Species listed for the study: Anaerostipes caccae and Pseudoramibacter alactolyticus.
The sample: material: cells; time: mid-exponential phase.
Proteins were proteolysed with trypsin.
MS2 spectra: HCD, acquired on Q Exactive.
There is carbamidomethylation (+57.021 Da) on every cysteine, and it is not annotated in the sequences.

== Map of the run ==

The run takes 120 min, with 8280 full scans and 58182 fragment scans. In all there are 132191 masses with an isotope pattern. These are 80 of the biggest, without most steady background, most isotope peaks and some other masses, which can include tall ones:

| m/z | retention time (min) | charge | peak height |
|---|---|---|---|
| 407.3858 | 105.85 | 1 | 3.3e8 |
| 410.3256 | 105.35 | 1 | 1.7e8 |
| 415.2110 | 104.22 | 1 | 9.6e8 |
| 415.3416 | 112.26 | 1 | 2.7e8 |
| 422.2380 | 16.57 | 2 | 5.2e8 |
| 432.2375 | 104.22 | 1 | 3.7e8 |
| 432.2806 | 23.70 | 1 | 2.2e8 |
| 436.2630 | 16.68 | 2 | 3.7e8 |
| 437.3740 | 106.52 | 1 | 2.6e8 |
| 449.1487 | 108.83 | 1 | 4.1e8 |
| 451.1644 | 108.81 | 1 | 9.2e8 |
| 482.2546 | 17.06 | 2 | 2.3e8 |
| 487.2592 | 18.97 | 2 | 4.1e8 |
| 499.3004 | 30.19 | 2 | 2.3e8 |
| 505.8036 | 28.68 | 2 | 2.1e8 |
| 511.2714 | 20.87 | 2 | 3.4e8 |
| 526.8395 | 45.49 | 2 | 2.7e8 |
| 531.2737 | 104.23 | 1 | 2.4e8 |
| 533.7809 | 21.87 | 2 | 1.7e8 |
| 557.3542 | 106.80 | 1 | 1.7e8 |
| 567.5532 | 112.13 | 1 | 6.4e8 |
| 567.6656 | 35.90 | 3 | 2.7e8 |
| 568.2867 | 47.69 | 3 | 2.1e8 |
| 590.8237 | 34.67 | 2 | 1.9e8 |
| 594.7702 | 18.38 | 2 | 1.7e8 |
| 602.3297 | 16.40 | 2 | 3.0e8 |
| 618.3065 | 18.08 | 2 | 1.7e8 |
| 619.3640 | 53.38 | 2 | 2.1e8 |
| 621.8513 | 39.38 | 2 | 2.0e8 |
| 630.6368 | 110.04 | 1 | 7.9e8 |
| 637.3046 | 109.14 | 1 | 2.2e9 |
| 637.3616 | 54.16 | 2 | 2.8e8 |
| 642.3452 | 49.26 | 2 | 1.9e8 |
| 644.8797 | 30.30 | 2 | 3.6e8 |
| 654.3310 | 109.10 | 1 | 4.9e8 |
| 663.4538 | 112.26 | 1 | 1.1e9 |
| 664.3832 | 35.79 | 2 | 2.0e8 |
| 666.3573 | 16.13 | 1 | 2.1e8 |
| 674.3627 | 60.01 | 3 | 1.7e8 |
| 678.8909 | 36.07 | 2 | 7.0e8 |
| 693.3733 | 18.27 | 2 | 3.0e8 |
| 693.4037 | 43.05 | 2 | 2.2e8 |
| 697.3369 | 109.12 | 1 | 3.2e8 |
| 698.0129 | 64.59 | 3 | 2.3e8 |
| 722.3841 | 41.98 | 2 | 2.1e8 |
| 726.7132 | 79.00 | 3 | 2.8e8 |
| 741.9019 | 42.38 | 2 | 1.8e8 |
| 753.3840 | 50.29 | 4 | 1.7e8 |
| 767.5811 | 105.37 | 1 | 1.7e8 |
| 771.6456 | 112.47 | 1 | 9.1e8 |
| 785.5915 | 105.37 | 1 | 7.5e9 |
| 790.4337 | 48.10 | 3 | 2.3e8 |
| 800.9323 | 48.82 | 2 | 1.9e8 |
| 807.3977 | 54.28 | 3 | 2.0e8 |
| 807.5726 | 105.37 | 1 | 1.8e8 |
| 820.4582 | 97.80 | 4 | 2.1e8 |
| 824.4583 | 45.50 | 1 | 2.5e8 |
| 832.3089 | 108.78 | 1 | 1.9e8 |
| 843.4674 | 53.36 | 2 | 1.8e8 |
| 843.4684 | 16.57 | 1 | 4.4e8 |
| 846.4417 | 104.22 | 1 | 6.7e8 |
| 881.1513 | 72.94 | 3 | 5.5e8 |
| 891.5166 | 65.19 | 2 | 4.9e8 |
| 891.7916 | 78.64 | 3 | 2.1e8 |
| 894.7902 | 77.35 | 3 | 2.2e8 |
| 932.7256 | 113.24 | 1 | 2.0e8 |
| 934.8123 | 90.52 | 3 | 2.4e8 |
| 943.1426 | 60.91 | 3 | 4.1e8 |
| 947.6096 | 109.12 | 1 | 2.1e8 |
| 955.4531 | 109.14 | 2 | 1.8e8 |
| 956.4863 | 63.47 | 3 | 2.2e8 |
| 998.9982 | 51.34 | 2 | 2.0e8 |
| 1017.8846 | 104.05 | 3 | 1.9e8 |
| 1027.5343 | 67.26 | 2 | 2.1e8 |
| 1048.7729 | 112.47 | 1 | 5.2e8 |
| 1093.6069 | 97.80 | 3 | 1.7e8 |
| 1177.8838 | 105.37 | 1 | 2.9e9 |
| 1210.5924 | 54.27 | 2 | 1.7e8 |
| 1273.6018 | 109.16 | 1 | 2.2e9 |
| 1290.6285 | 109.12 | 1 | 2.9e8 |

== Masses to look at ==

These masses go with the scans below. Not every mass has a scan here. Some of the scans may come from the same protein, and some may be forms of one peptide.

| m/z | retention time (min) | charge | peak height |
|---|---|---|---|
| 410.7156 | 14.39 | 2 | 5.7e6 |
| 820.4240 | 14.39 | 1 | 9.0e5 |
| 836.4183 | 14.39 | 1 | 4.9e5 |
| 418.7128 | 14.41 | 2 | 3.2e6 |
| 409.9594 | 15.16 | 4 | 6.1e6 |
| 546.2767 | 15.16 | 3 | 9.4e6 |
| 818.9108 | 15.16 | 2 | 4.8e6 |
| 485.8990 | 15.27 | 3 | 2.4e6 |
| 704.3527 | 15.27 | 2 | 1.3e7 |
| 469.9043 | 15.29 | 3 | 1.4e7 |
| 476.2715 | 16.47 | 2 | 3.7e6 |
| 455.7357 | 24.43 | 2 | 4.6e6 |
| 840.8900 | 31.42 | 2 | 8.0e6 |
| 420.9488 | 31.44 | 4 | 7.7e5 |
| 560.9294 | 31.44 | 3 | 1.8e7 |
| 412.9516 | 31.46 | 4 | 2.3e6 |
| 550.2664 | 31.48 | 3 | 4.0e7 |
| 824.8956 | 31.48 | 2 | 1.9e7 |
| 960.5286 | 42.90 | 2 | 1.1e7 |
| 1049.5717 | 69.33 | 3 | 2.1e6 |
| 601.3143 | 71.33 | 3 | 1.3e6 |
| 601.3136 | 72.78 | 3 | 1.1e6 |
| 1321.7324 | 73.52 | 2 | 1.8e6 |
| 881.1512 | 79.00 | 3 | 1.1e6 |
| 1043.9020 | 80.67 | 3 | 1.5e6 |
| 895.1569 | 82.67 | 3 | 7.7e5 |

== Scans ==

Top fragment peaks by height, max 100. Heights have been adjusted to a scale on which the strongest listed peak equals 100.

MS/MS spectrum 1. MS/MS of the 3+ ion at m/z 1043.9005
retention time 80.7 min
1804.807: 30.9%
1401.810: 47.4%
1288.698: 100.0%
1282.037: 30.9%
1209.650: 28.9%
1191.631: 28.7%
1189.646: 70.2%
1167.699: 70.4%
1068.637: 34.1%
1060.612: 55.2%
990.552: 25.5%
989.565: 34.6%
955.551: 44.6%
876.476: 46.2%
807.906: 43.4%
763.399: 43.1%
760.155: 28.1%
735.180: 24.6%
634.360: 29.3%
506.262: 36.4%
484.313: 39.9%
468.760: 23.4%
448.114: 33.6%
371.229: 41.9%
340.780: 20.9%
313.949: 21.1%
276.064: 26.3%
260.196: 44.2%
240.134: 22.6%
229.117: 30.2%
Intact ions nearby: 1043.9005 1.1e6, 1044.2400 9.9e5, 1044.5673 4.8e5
Peak annotations: y2 +LK 260.196; y4 +MD 506.262; y5 +K 634.360; y6 +E 763.399; y7 +L 876.476; y8 +I 989.565; y9 +A 1060.612; y10 +E 1189.646; y11 +V 1288.698; y12 +I 1401.810; b4 371.229; b5 +L 484.313; b9 955.551; b10 +L 1068.637; b11 +V 1167.699; b15^2 807.906; int VE 229.117; int DC 276.064; int GDCD 448.114
Interpretation: IVTGLVEKDLVGDCDLIVEAILEKMDLK at M+1 (secure, 99%)

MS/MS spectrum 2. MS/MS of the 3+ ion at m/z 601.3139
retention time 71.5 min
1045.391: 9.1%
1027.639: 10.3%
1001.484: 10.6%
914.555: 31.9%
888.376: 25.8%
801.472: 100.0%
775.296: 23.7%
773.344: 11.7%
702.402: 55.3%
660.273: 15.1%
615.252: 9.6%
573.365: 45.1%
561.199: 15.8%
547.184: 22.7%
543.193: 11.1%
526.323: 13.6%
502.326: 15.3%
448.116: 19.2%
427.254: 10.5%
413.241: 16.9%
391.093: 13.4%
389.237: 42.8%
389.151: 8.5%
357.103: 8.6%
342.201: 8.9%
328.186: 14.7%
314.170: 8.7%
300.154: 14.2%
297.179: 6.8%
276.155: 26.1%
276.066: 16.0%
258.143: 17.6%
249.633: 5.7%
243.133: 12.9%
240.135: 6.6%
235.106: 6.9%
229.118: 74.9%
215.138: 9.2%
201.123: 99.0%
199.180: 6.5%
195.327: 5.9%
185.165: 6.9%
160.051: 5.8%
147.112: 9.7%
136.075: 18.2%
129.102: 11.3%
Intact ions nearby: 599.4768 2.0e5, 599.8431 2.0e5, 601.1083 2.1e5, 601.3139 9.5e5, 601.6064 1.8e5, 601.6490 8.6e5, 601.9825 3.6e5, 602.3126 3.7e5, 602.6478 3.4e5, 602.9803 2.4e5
Peak annotations: y1 +K 147.112; y2 +E 276.155; y3 +L 389.237; y4 +I 502.326; y5 +A 573.365; y6 +E 702.402; y7 +V 801.472; y8 +I 914.555; y9 +L 1027.639; b2 +DL 229.118; b3 +V 328.186; b7 775.296; b8 +L 888.376; y1-18 129.102; y2-18 258.143; a2 201.123; int LE-28 215.138; int LE 243.133; int DC 276.066; int VEA 300.154; int EAI 314.170; int DLI 342.201; int CDL 389.151; int DCD 391.093; int IVEA 413.241; int EAIL 427.254; int GDCD 448.116
Interpretation: DLVGDCDLIVEAILEK (secure, 99%)

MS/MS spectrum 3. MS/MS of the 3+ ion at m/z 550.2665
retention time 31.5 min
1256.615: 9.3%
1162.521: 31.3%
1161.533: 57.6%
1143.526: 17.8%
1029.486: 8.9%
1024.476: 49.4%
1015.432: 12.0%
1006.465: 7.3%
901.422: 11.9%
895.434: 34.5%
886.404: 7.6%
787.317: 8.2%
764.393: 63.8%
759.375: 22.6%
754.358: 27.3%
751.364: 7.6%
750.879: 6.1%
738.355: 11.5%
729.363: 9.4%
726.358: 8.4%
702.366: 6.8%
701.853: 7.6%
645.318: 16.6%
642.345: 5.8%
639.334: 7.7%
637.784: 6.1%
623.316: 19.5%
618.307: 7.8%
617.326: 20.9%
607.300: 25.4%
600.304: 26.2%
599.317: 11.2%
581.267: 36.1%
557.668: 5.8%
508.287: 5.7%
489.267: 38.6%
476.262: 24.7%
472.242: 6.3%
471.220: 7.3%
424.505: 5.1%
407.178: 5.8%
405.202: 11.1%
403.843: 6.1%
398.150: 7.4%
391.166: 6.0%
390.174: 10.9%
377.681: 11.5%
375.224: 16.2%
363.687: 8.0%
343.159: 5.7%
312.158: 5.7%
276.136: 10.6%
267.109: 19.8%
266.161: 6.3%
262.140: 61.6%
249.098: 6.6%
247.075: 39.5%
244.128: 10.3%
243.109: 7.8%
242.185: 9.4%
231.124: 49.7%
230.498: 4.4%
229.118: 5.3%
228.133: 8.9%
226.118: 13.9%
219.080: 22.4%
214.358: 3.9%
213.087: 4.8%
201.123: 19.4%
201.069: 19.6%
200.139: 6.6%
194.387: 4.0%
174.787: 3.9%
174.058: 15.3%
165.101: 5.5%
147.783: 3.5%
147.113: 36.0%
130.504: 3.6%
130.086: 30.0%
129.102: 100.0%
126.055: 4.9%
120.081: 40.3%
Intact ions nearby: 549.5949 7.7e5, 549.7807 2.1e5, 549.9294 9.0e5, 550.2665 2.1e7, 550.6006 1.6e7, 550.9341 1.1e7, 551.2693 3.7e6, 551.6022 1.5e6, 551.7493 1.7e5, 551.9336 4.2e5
Peak annotations: y1 +K 147.113; y2 +D 262.140; y3 +L 375.224; y4 +N 489.267; y5 +Q 617.326; y6 +F 764.393; y7 +M 895.434; y8 +E 1024.476; y9 +H 1161.533; y9^2 581.267; y10^2 +K 645.318; y12^2 +DL 759.375; b2 +MD 247.075; b6 754.358; b6^2 377.681; b10^2 637.784; y1-18 129.102; y1-17 130.086; y2-18 244.128; y4-17 472.242; y5-18 599.317; y5-17 600.304; y8-18 1006.465; y9-18 1143.526; b5-18 607.300; b8-17 1015.432; a2 219.080; a6 726.358; int NL-28 200.139; int DL-28 201.123; int NL 228.133; int DL 229.118; int LK 242.185; int QN 243.109; int HE-18 249.098; int KH 266.161; int HE 267.109; int FQ 276.136; int NLD 343.159; int FQN 390.174; int HEM 398.150; int QNLD 471.220; int LKHE 508.287; Imm-F 120.081
Interpretation: MDLKHEMFQNLDK (secure, 99%)

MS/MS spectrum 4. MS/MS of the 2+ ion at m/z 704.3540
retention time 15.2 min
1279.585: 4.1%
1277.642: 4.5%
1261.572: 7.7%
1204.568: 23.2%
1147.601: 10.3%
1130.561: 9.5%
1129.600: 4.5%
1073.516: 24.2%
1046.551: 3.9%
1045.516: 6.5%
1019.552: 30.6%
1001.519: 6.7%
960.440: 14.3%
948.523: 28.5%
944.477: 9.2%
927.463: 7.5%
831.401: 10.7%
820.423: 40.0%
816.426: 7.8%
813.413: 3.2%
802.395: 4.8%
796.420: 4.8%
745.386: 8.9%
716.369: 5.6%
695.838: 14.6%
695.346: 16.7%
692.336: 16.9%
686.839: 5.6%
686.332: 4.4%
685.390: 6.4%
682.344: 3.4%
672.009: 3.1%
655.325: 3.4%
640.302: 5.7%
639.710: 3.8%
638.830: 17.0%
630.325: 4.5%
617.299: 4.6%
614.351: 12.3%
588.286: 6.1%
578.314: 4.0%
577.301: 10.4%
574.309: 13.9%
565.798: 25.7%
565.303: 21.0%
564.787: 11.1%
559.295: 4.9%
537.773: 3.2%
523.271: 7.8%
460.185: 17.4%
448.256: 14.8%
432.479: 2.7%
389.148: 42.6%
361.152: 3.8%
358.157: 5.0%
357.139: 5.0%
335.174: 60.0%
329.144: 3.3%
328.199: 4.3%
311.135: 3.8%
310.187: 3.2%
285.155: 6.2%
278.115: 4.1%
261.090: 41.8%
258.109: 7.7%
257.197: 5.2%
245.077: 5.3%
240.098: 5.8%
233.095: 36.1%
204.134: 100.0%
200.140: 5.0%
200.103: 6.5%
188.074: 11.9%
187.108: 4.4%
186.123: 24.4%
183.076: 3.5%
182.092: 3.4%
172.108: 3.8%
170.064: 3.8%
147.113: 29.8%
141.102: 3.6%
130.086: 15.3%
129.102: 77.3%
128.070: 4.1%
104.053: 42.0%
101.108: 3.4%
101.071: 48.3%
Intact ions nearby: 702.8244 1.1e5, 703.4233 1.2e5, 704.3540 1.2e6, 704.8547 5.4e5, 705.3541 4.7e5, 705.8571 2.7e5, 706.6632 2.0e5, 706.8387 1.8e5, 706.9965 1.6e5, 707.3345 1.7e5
Peak annotations: y1 +K 147.113; y2 +G 204.134; y3 +M 335.174; y4 +I 448.256; y5 +E 577.301; y6 +D 692.336; y7 +K 820.423; y8 +K 948.523; y9 +A 1019.552; y10 +Q 1147.601; y10^2 574.309; y11^2 +E 638.830; b2 +ME 261.090; b3 +Q 389.148; b4 +A 460.185; b5 +K 588.286; b6 +K 716.369; b7 +D 831.401; b8 +E 960.440; b9 +I 1073.516; b10 +M 1204.568; b11 +G 1261.572; y1-18 129.102; y1-17 130.086; y2-18 186.123; y2-17 187.108; y5-18 559.295; y10-18 1129.600; y10-18^2 565.303; y10-17^2 565.798; y11-17^2 630.325; a2 233.095; a3 361.152; p-18^2 695.346; p-17^2 695.838; int QA-28 172.108; int QA 200.103; int AK 200.140; int EQ-18 240.098; int DE 245.077; int KK 257.197; int EQ 258.109; int EQA-18 311.135; int QAK 328.199; int EQA 329.144; int DEI 358.157; Imm-Q 101.071; Imm-K 101.108; Imm-M 104.053
Interpretation: MEQAKKDEIMGK (secure, 99%)

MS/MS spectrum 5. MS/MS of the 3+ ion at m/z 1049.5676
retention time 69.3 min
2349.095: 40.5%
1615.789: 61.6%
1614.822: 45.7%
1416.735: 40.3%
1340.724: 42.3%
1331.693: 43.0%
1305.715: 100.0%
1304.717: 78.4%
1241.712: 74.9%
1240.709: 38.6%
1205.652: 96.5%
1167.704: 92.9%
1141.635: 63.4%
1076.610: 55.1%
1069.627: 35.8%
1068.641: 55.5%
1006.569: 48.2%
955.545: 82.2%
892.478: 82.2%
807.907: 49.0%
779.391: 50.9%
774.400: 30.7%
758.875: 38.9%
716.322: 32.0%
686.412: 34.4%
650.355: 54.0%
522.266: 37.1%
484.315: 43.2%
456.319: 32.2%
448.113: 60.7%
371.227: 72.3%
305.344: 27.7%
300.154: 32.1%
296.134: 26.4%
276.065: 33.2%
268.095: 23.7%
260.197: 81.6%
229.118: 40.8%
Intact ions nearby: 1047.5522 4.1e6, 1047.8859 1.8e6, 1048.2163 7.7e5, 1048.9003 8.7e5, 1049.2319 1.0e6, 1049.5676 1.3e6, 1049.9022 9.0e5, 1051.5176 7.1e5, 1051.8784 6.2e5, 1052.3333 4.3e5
Peak annotations: y2 +LK 260.197; y4 +M[+15.9949]D 522.266; y5 +K 650.355; y6 +E 779.391; y7 +L 892.478; y9 +AI 1076.610; y10 +E 1205.652; y11 +V 1304.717; b4 371.227; b5 +L 484.315; b9 955.545; b10 +L 1068.641; b11 +V 1167.704; b15 1614.822; b15^2 807.907; a5 456.319; int VE 229.118; int DC 276.065; int VEA 300.154; int GDCD 448.113; y11 iso1 1305.715
Interpretation: IVTGLVEKDLVGDCDLIVEAILEKM[+15.9949]DLK at M+2 (secure, 99%)

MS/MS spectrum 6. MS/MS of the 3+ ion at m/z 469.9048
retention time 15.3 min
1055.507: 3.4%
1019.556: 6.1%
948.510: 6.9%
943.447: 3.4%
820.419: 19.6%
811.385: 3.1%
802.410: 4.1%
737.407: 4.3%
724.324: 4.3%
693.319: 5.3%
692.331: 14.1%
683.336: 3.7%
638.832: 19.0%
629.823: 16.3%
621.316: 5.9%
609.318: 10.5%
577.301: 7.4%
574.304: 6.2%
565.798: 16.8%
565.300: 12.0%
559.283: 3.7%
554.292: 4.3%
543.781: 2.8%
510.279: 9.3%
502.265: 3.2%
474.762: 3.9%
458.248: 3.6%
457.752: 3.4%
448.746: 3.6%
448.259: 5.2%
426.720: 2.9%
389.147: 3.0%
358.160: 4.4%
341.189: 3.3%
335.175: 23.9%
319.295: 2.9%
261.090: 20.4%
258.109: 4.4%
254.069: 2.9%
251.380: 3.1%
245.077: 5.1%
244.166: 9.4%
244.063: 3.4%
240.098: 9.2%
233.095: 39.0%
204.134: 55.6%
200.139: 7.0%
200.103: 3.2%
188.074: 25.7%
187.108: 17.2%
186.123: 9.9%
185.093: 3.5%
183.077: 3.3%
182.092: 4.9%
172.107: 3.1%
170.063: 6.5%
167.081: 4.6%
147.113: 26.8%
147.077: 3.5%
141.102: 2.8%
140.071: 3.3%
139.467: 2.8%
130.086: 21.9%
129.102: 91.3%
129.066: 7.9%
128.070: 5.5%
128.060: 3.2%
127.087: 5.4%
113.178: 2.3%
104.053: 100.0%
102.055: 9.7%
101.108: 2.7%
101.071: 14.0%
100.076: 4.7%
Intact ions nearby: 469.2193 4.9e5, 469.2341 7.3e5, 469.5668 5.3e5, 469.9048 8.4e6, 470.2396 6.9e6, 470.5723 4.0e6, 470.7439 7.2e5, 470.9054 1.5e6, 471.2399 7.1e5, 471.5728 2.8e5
Same neutral mass as scan 4, at another charge and at about the same time. Recurring here: scan 4's y3, y4, y5, y6, y7, y8, y9 and y11^2.
Peak annotations: y1 +K 147.113; y2 +G 204.134; y3 +M 335.175; y4 +I 448.259; y5 +E 577.301; y6 +D 692.331; y7 +K 820.419; y8 +K 948.510; y8^2 474.762; y9 +A 1019.556; y9^2 510.279; y11^2 +EQ 638.832; b2 +ME 261.090; b3 +Q 389.147; y1-18 129.102; y1-17 130.086; y2-18 186.123; y2-17 187.108; y7-18 802.410; y10-18^2 565.300; y10-17^2 565.798; y11-18^2 629.823; a2 233.095; int QA-28 172.107; int QA 200.103; int AK 200.139; int EQ-18 240.098; int DE 245.077; int EQ 258.109; int DEI 358.160; Imm-Q 101.071; Imm-K 101.108; Imm-E 102.055; Imm-M 104.053
Interpretation: MEQAKKDEIMGK (secure, 99%)

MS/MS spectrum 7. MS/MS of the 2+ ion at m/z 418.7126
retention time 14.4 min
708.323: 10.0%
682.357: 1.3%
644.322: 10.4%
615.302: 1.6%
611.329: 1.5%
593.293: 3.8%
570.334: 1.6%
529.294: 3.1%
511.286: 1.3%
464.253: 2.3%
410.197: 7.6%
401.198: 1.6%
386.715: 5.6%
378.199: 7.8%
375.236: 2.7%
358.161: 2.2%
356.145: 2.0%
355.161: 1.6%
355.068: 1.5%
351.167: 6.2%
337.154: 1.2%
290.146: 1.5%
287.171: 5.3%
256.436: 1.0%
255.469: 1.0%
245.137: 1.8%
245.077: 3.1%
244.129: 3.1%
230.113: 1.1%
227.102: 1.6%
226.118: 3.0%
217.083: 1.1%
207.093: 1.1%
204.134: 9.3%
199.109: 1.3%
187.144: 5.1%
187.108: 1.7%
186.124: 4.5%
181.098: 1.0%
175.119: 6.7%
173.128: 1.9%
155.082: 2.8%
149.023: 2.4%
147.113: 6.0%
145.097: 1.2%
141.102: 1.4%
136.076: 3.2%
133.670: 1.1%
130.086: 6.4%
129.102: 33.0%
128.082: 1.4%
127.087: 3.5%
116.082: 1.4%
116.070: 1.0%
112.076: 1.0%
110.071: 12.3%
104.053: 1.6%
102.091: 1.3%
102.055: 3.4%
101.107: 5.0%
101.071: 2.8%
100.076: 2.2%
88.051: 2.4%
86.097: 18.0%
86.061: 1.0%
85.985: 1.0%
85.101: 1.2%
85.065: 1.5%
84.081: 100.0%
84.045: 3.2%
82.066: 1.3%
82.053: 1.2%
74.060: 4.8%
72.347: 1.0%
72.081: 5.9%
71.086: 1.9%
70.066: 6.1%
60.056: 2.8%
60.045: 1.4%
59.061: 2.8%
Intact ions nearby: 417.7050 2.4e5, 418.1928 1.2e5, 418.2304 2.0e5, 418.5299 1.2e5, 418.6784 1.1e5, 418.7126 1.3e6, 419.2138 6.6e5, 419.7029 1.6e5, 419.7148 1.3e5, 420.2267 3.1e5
Peak annotations: y1 +K 147.113; y2 +G 204.134; y3 +M[+15.9949] 351.167; y4 +I 464.253; y5 +E 593.293; y6 +D 708.323; b2 +KD 244.129; y1-18 129.102; y1-17 130.086; y2-18 186.124; y2-17 187.108; y3-64 287.171; y5-64 529.294; y6-64 644.322; b2-18 226.118; b2-17 227.102; b3-18 355.161; b3-17 356.145; a1 101.107; p-64^2 386.715; p-17^2 410.197; int DEI 358.161; Imm-E-18 84.045; Imm-K-17 84.081; Imm-L/I 86.097; Imm-E 102.055; Imm-M 104.053
Interpretation: KDEIM[+15.9949]GK (secure, 99%)

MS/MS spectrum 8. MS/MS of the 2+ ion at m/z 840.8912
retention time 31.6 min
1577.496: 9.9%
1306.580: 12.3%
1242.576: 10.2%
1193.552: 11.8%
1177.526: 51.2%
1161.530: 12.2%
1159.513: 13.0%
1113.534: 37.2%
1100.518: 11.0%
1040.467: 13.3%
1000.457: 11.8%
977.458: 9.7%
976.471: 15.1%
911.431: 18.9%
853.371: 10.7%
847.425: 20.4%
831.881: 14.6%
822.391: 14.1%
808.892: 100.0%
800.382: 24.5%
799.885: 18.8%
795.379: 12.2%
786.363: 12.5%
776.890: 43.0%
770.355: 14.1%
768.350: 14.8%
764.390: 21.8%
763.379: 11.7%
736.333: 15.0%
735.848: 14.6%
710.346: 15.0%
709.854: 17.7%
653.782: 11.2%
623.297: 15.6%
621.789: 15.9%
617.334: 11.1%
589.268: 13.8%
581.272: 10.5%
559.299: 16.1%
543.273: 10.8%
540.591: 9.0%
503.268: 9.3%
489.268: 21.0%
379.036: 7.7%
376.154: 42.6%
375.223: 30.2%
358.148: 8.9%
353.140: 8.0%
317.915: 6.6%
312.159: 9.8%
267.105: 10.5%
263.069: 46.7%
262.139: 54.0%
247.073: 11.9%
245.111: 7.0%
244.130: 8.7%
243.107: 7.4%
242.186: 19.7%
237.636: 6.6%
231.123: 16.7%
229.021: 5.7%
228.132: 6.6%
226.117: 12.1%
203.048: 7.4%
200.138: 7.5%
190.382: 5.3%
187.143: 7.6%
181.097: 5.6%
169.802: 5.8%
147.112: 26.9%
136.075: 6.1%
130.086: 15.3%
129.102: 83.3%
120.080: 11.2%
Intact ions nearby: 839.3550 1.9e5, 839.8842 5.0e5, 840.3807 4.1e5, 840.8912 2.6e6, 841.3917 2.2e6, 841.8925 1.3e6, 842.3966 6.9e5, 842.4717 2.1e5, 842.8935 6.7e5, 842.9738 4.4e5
Relative to scan 3, the neutral mass is about 31.99 Da heavier. The peaks in common include that scan's y1, y2, y3, y4, y5 and y6. Shifted by that mass, divided by the ion's charge: scan 3's b10^2 to 653.782.
Peak annotations: y1 +K 147.112; y2 +D 262.139; y3 +L 375.223; y4 +N 489.268; y5 +Q 617.334; y6 +F 764.390; y7 +M[+15.9949] 911.431; y8 +E 1040.467; y9 +H 1177.526; y9^2 589.268; y11^2 +LK 709.854; b2 +M[+15.9949]D 263.069; b3 +L 376.154; b6 +KHE 770.355; b10 1306.580; b10^2 653.782; y1-18 129.102; y1-17 130.086; y2-18 244.130; y2-17 245.111; y7-64 847.425; y8-64 976.471; y9-64 1113.534; y9-18 1159.513; b3-18 358.148; b5-18 623.297; b8-64 1000.457; p-64^2 808.892; p-18^2 831.881; Imm-F 120.080
Interpretation: M[+15.9949]DLKHEM[+15.9949]FQNLDK (secure, 99%)

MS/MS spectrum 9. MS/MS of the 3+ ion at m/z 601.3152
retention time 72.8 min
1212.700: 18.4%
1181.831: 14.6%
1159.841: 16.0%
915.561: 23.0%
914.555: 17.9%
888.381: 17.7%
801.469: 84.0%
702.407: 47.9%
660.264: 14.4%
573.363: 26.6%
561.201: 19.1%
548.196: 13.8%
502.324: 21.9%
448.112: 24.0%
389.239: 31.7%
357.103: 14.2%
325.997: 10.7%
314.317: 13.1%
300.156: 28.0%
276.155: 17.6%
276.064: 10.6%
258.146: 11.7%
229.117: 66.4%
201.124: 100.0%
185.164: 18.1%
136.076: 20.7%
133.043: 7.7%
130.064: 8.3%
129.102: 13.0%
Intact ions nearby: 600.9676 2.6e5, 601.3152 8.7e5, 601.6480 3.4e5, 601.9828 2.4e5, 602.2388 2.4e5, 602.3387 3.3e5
The same precursor as scan 2. Recurring here: scan 2's b8, y2, y3, y4, y5, y6, y7 and y8.
Peak annotations: y2 +EK 276.155; y3 +L 389.239; y4 +I 502.324; y5 +A 573.363; y6 +E 702.407; y7 +V 801.469; y8 +I 914.555; b2 +DL 229.117; b6 660.264; b8 +DL 888.381; y1-18 129.102; y2-18 258.146; a2 201.124; int DC 276.064; int VEA 300.156; int GDCD 448.112; Imm-C(cam) 133.043
Interpretation: DLVGDCDLIVEAILEK (secure, 99%)

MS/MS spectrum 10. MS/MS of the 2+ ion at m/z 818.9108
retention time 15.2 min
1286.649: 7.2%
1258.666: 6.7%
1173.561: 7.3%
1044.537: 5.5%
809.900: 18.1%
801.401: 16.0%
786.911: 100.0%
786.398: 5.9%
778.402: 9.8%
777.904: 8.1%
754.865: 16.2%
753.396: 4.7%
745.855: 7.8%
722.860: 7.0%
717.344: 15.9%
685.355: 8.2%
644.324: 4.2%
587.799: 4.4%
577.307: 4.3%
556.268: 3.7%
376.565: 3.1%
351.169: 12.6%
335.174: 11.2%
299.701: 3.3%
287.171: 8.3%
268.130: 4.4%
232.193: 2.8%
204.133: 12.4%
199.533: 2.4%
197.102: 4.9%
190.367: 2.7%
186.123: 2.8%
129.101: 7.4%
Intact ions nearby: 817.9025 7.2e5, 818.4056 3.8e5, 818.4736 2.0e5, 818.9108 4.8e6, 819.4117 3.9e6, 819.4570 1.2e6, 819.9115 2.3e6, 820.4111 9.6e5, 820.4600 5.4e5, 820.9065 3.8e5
Peak annotations: y2 +GK 204.133; y3 +M[+15.9949] 351.169; b7 801.401; b10 +KDE 1173.561; b11 +I 1286.649; b12^2 +M[+15.9949] 717.344; b13^2 +G 745.855; y1-18 129.101; y2-18 186.123; y3-64 287.171; y6-64 644.324; b2-17 197.102; p-64^2 786.911; p-18^2 809.900
Interpretation: GRMEQAKKDEIM[+15.9949]GK (probable, 90%)

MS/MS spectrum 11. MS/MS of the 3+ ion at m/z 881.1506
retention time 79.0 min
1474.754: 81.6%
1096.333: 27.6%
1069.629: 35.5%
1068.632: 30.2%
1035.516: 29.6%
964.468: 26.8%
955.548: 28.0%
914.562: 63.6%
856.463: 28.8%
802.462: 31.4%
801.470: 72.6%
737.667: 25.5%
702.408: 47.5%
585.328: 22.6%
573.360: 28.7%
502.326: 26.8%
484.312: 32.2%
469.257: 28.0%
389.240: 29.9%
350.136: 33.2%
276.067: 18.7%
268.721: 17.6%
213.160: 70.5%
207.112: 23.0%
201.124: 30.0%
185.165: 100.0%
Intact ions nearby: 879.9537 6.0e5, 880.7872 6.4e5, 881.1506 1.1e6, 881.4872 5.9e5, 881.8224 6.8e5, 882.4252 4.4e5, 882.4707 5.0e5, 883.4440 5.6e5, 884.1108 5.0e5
Compared with scan 9, the neutral mass is about 839.51 Da heavier. Recurring here: scan 9's y3, y4, y5, y6, y7 and y8. Shifted by that mass: scan 9's b2 to 1068.632 (b10 here).
Peak annotations: y3 +LEK 389.240; y4 +I 502.326; y5 +A 573.360; y6 +E 702.408; y7 +V 801.470; y8 +I 914.562; y13 1474.754; b2 +IV 213.160; b5 +TGL 484.312; b9 955.548; b10 +L 1068.632; a2 185.165; int VT 201.124; int DC 276.067; b10 iso1 1069.629
Interpretation: IVTGLVEKDLVGDCDLIVEAILEK (probable, 90%)

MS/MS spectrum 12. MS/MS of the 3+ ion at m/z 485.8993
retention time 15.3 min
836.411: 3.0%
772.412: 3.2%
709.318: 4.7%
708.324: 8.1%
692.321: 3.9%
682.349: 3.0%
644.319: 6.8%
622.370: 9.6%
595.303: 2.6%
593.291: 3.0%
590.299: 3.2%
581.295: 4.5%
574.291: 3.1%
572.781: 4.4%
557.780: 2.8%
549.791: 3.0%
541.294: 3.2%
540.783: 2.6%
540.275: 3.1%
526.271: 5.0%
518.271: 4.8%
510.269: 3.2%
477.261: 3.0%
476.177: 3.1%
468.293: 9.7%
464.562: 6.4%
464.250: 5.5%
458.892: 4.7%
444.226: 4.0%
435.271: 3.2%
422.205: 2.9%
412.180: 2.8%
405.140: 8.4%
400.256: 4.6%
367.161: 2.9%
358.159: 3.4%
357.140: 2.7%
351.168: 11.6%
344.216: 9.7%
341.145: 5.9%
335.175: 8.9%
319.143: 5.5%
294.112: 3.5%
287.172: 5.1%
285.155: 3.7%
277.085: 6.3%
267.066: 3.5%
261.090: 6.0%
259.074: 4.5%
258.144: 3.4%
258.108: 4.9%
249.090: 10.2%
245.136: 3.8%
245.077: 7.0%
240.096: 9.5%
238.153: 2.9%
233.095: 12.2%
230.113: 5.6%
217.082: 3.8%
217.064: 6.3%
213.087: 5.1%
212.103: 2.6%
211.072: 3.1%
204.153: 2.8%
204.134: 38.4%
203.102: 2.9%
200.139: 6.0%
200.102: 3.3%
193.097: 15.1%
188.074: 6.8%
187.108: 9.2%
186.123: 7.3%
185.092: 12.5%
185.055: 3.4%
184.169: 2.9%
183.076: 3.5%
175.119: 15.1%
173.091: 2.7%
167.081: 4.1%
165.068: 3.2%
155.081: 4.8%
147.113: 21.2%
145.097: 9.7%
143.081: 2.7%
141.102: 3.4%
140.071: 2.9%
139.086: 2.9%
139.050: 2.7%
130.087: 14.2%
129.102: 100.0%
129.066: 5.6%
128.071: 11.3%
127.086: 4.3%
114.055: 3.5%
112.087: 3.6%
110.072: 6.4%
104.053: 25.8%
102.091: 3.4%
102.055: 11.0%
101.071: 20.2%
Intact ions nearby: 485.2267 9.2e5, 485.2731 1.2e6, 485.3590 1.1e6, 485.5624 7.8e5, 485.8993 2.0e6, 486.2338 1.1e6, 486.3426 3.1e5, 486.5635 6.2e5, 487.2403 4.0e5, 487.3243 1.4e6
Peak annotations: y1 +K 147.113; y2 +G 204.134; y3 +M[+31.9898] 367.161; y9^2 526.271; y10^2 +Q 590.299; b2 +M[+15.9949]E 277.085; b3 +Q 405.140; b4 +A 476.177; y1-18 129.102; y1-17 130.087; y2-18 186.123; y2-17 187.108; y10-18^2 581.295; b2-64 213.087; b2-18 259.074; b3-64 341.145; b4-64 412.180; b5-64 540.275; a2 249.090; p-64^3 464.562; int DEI 358.159; Imm-Q 101.071; Imm-E 102.055; Imm-M 104.053
Interpretation: M[+15.9949]EQAKKDEIM[+31.9898]GK (outside chance, 35%); alternatively something else (favoured, 65%)

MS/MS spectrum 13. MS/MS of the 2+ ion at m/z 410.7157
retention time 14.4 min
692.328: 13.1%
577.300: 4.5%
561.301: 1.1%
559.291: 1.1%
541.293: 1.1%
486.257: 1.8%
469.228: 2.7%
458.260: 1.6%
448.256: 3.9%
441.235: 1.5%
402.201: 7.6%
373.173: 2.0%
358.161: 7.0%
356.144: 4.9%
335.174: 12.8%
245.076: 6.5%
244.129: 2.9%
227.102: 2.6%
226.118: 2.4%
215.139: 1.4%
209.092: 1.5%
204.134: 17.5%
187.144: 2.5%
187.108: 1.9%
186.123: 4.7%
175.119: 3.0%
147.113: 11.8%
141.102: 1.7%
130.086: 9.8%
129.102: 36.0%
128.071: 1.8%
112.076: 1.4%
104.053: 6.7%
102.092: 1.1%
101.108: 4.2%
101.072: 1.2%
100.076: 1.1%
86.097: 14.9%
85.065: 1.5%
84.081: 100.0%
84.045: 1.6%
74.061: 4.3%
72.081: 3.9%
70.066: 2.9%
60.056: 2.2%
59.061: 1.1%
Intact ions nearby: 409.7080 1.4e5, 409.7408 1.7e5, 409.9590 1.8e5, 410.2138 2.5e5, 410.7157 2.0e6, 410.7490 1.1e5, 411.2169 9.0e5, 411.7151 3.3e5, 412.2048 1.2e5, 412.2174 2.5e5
Compared with scan 7, this peptide measures about 15.99 Da lighter. Shared peaks include scan 7's b2, y1 and y2. Shifted by that mass: that scan's y3 to 335.174, y4 to 448.256, y5 to 577.300, y6 to 692.328.
Peak annotations: y1 +K 147.113; y2 +G 204.134; y3 +M 335.174; y4 +I 448.256; y5 +E 577.300; y6 +D 692.328; b2 +KD 244.129; b3 +E 373.173; b4 +I 486.257; y1-18 129.102; y1-17 130.086; y2-18 186.123; y2-17 187.108; y5-18 559.291; b2-18 226.118; b2-17 227.102; b3-17 356.144; b4-17 469.228; a1 101.108; a4 458.260; p-17^2 402.201; int DEI 358.161; Imm-E-18 84.045; Imm-K-17 84.081; Imm-L/I 86.097; Imm-M 104.053
Interpretation: KDEIMGK (secure, 99%)

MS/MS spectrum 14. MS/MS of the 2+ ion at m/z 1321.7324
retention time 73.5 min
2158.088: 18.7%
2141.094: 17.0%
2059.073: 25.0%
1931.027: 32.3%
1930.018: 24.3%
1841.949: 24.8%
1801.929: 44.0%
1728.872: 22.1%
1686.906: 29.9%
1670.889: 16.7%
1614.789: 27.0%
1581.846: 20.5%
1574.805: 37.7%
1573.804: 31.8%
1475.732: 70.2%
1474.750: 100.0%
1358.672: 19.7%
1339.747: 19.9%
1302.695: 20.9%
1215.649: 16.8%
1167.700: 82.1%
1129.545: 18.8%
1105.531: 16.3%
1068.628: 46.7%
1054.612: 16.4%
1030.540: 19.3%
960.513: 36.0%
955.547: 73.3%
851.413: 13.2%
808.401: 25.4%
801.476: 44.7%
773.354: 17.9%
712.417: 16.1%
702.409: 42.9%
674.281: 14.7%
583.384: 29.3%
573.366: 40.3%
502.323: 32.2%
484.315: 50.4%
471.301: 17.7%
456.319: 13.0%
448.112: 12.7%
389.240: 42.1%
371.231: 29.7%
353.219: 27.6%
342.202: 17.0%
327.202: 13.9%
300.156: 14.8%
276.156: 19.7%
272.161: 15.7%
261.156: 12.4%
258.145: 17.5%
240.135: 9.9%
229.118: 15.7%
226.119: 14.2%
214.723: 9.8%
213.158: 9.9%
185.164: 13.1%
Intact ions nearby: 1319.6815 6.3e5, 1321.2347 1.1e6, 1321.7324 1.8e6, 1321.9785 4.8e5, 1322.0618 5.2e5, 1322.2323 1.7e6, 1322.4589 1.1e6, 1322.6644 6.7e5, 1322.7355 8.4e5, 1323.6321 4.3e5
Peak annotations: y2 +EK 276.156; y3 +L 389.240; y4 +I 502.323; y5 +A 573.366; y6 +E 702.409; y7 +V 801.476; y11 1302.695; y13 +GD 1474.750; y14 +V 1573.804; y15 +L 1686.906; y16 +D 1801.929; y17 +K 1930.018; y18 +E 2059.073; b2 +IV 213.158; b4 +TG 371.231; b5 +L 484.315; b6 +V 583.384; b7 +E 712.417; b9 +KD 955.547; b10 +L 1068.628; b11 +V 1167.700; b13 +GD 1339.747; b15 +CD 1614.789; y2-18 258.145; y19-17 2141.094; b4-18 353.219; a2 185.164; a5 456.319; int VE 229.118; int TGL 272.161; int VEA 300.156; int LVE 342.202; int GDCD 448.112; y14 iso1 1574.805; y17 iso1 1931.027
Interpretation: IVTGLVEKDLVGDCDLIVEAILEK at M+1 (secure, 99%)

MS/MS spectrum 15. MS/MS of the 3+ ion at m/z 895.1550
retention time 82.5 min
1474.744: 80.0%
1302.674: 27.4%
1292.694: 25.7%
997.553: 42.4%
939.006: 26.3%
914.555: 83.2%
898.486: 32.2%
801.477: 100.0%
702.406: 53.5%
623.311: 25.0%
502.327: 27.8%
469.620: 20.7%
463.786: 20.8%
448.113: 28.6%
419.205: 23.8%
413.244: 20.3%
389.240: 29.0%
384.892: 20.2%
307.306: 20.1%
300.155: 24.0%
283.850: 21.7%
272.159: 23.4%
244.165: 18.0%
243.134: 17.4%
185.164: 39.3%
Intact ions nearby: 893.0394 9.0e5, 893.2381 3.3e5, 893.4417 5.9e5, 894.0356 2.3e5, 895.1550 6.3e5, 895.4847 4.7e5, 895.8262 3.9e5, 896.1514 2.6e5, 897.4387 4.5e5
Compared with scan 11, the neutral mass is about 42.01 Da heavier. Recurring here: that scan's y3, y4, y6, y7, y8 and y13. Moved by the same mass: scan 11's b9 to 997.553.
Peak annotations: y3 +LEK 389.240; y4 +I 502.327; y6 +EA 702.406; y7 +V 801.477; y8 +I 914.555; y11 +CDL 1302.674; y13 +GD 1474.744; b9 997.553; a2 185.164; int LE 243.134; int TGL 272.159; int EK[+42.0106] 300.155; int GDCD 448.113
Interpretation: IVTGLVEK[+42.0106]DLVGDCDLIVEAILEK (favoured, 80%); alternatively [+42.0106]-IVTGLVEKDLVGDCDLIVEAILEK (outside chance, 10%)
Positional isomers that this scan does not fully resolve.

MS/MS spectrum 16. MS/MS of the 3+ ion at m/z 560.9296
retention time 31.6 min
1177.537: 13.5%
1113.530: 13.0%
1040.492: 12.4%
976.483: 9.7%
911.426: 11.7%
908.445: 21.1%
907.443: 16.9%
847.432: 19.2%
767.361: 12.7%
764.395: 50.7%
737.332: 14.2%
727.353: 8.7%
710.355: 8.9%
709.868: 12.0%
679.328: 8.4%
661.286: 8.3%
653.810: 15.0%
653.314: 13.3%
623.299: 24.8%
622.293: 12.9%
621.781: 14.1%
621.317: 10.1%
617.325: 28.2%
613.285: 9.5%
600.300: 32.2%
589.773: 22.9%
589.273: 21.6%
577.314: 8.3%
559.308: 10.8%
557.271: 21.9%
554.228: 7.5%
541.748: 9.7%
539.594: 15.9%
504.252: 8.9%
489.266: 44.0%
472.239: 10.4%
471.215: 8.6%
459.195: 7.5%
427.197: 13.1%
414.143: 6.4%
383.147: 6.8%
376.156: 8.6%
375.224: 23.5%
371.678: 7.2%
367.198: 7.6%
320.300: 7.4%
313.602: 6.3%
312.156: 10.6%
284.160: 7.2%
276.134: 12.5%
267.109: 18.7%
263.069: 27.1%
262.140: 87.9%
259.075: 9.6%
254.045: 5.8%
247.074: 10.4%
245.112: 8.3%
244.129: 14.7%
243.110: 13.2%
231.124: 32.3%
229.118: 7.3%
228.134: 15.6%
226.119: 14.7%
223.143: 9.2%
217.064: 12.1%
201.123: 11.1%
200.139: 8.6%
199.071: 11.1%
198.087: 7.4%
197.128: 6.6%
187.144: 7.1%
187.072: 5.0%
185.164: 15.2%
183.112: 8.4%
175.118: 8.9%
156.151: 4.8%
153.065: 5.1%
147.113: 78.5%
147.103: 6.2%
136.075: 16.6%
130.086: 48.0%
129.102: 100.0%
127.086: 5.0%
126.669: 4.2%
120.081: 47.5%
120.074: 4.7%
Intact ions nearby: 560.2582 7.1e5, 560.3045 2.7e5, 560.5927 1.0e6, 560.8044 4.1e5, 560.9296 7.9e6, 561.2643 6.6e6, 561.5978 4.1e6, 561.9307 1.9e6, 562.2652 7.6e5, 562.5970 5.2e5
The same neutral mass as scan 8, in a different charge state and at about the same time. The peaks in common include scan 8's y3, y4, y5, y6, y7, y9, y9^2 and y11^2.
Peak annotations: y1 +K 147.113; y2 +D 262.140; y3 +L 375.224; y4 +N 489.266; y5 +Q 617.325; y6 +F 764.395; y7 +M[+15.9949] 911.426; y8 +E 1040.492; y9 +H 1177.537; y9^2 589.273; y10^2 +K 653.314; y11^2 +L 709.868; y12^2 +D 767.361; b2 +M[+15.9949]D 263.069; b3 +L 376.156; b4 +K 504.252; b7^2 +HEM[+15.9949] 459.195; y1-18 129.102; y1-17 130.086; y2-18 244.129; y2-17 245.112; y4-17 472.239; y5-17 600.300; y7-64 847.432; y9-64 1113.530; y9-64^2 557.271; y10-64^2 621.317; b2-64 199.071; b5-18 623.299; b5-18^2 312.156; p-64^3 539.594; int NL-28 200.139; int DL-28 201.123; int NL 228.134; int DL 229.118; int QN 243.110; int HE 267.109; int FQ 276.134; int HEM[+15.9949] 414.143; Imm-F 120.081; y9^2 iso1 589.773; y10^2 iso1 653.810
Interpretation: M[+15.9949]DLKHEM[+15.9949]FQNLDK (secure, 99%)

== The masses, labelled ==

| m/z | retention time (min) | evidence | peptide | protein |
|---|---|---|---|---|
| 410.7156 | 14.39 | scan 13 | KDEIMGK | 3-hydroxybutyryl-CoA dehydrogenase (E6MHW0) |
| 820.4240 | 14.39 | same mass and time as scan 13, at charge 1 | KDEIMGK | 3-hydroxybutyryl-CoA dehydrogenase (E6MHW0) |
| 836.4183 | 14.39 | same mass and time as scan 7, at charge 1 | KDEIM[+15.9949]GK | 3-hydroxybutyryl-CoA dehydrogenase (E6MHW0) |
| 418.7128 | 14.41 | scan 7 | KDEIM[+15.9949]GK | 3-hydroxybutyryl-CoA dehydrogenase (E6MHW0) |
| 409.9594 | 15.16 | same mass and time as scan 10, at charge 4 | GRMEQAKKDEIM[+15.9949]GK | 3-hydroxybutyryl-CoA dehydrogenase (E6MHW0) |
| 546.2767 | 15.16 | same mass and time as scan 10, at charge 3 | GRMEQAKKDEIM[+15.9949]GK | 3-hydroxybutyryl-CoA dehydrogenase (E6MHW0) |
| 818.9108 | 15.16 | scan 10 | GRMEQAKKDEIM[+15.9949]GK | 3-hydroxybutyryl-CoA dehydrogenase (E6MHW0) |
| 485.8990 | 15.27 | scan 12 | M[+15.9949]EQAKKDEIM[+31.9898]GK (only a guess) | 3-hydroxybutyryl-CoA dehydrogenase (E6MHW0), if the peptide is right |
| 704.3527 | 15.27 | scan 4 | MEQAKKDEIMGK | 3-hydroxybutyryl-CoA dehydrogenase (E6MHW0) |
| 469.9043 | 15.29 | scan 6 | MEQAKKDEIMGK | 3-hydroxybutyryl-CoA dehydrogenase (E6MHW0) |
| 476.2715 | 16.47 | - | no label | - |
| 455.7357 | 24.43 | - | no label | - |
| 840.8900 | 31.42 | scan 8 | M[+15.9949]DLKHEM[+15.9949]FQNLDK | 3-hydroxybutyryl-CoA dehydrogenase (E6MHW0) |
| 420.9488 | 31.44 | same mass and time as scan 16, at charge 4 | M[+15.9949]DLKHEM[+15.9949]FQNLDK | 3-hydroxybutyryl-CoA dehydrogenase (E6MHW0) |
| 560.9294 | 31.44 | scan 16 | M[+15.9949]DLKHEM[+15.9949]FQNLDK | 3-hydroxybutyryl-CoA dehydrogenase (E6MHW0) |
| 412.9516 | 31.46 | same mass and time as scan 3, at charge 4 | MDLKHEMFQNLDK | 3-hydroxybutyryl-CoA dehydrogenase (E6MHW0) |
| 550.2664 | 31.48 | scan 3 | MDLKHEMFQNLDK | 3-hydroxybutyryl-CoA dehydrogenase (E6MHW0) |
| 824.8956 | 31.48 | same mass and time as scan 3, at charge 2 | MDLKHEMFQNLDK | 3-hydroxybutyryl-CoA dehydrogenase (E6MHW0) |
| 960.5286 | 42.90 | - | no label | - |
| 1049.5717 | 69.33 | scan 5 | IVTGLVEKDLVGDCDLIVEAILEKM[+15.9949]DLK at M+2 | 3-hydroxybutyryl-CoA dehydrogenase (E6MHW0) |
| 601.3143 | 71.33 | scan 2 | DLVGDCDLIVEAILEK | 3-hydroxybutyryl-CoA dehydrogenase (E6MHW0) |
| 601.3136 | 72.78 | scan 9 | DLVGDCDLIVEAILEK | 3-hydroxybutyryl-CoA dehydrogenase (E6MHW0) |
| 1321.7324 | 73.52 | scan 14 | IVTGLVEKDLVGDCDLIVEAILEK at M+1 | 3-hydroxybutyryl-CoA dehydrogenase (E6MHW0) |
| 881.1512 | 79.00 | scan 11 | IVTGLVEKDLVGDCDLIVEAILEK | 3-hydroxybutyryl-CoA dehydrogenase (E6MHW0) |
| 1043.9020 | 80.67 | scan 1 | IVTGLVEKDLVGDCDLIVEAILEKMDLK at M+1 | 3-hydroxybutyryl-CoA dehydrogenase (E6MHW0) |
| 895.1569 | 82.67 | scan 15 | IVTGLVEK[+42.0106]DLVGDCDLIVEAILEK (site uncertain) | 3-hydroxybutyryl-CoA dehydrogenase (E6MHW0) |

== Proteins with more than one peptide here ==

- Scans 1, 2, 3, 4, 5, 6, 7, 8, 9, 10, 11, 13, 14, 15 and 16: 7 peptides of 3-hydroxybutyryl-CoA dehydrogenase (HMP0721_1665, E6MHW0). These scans cover residues 55-105 of its 281 residues. Scan 12 may belong here too.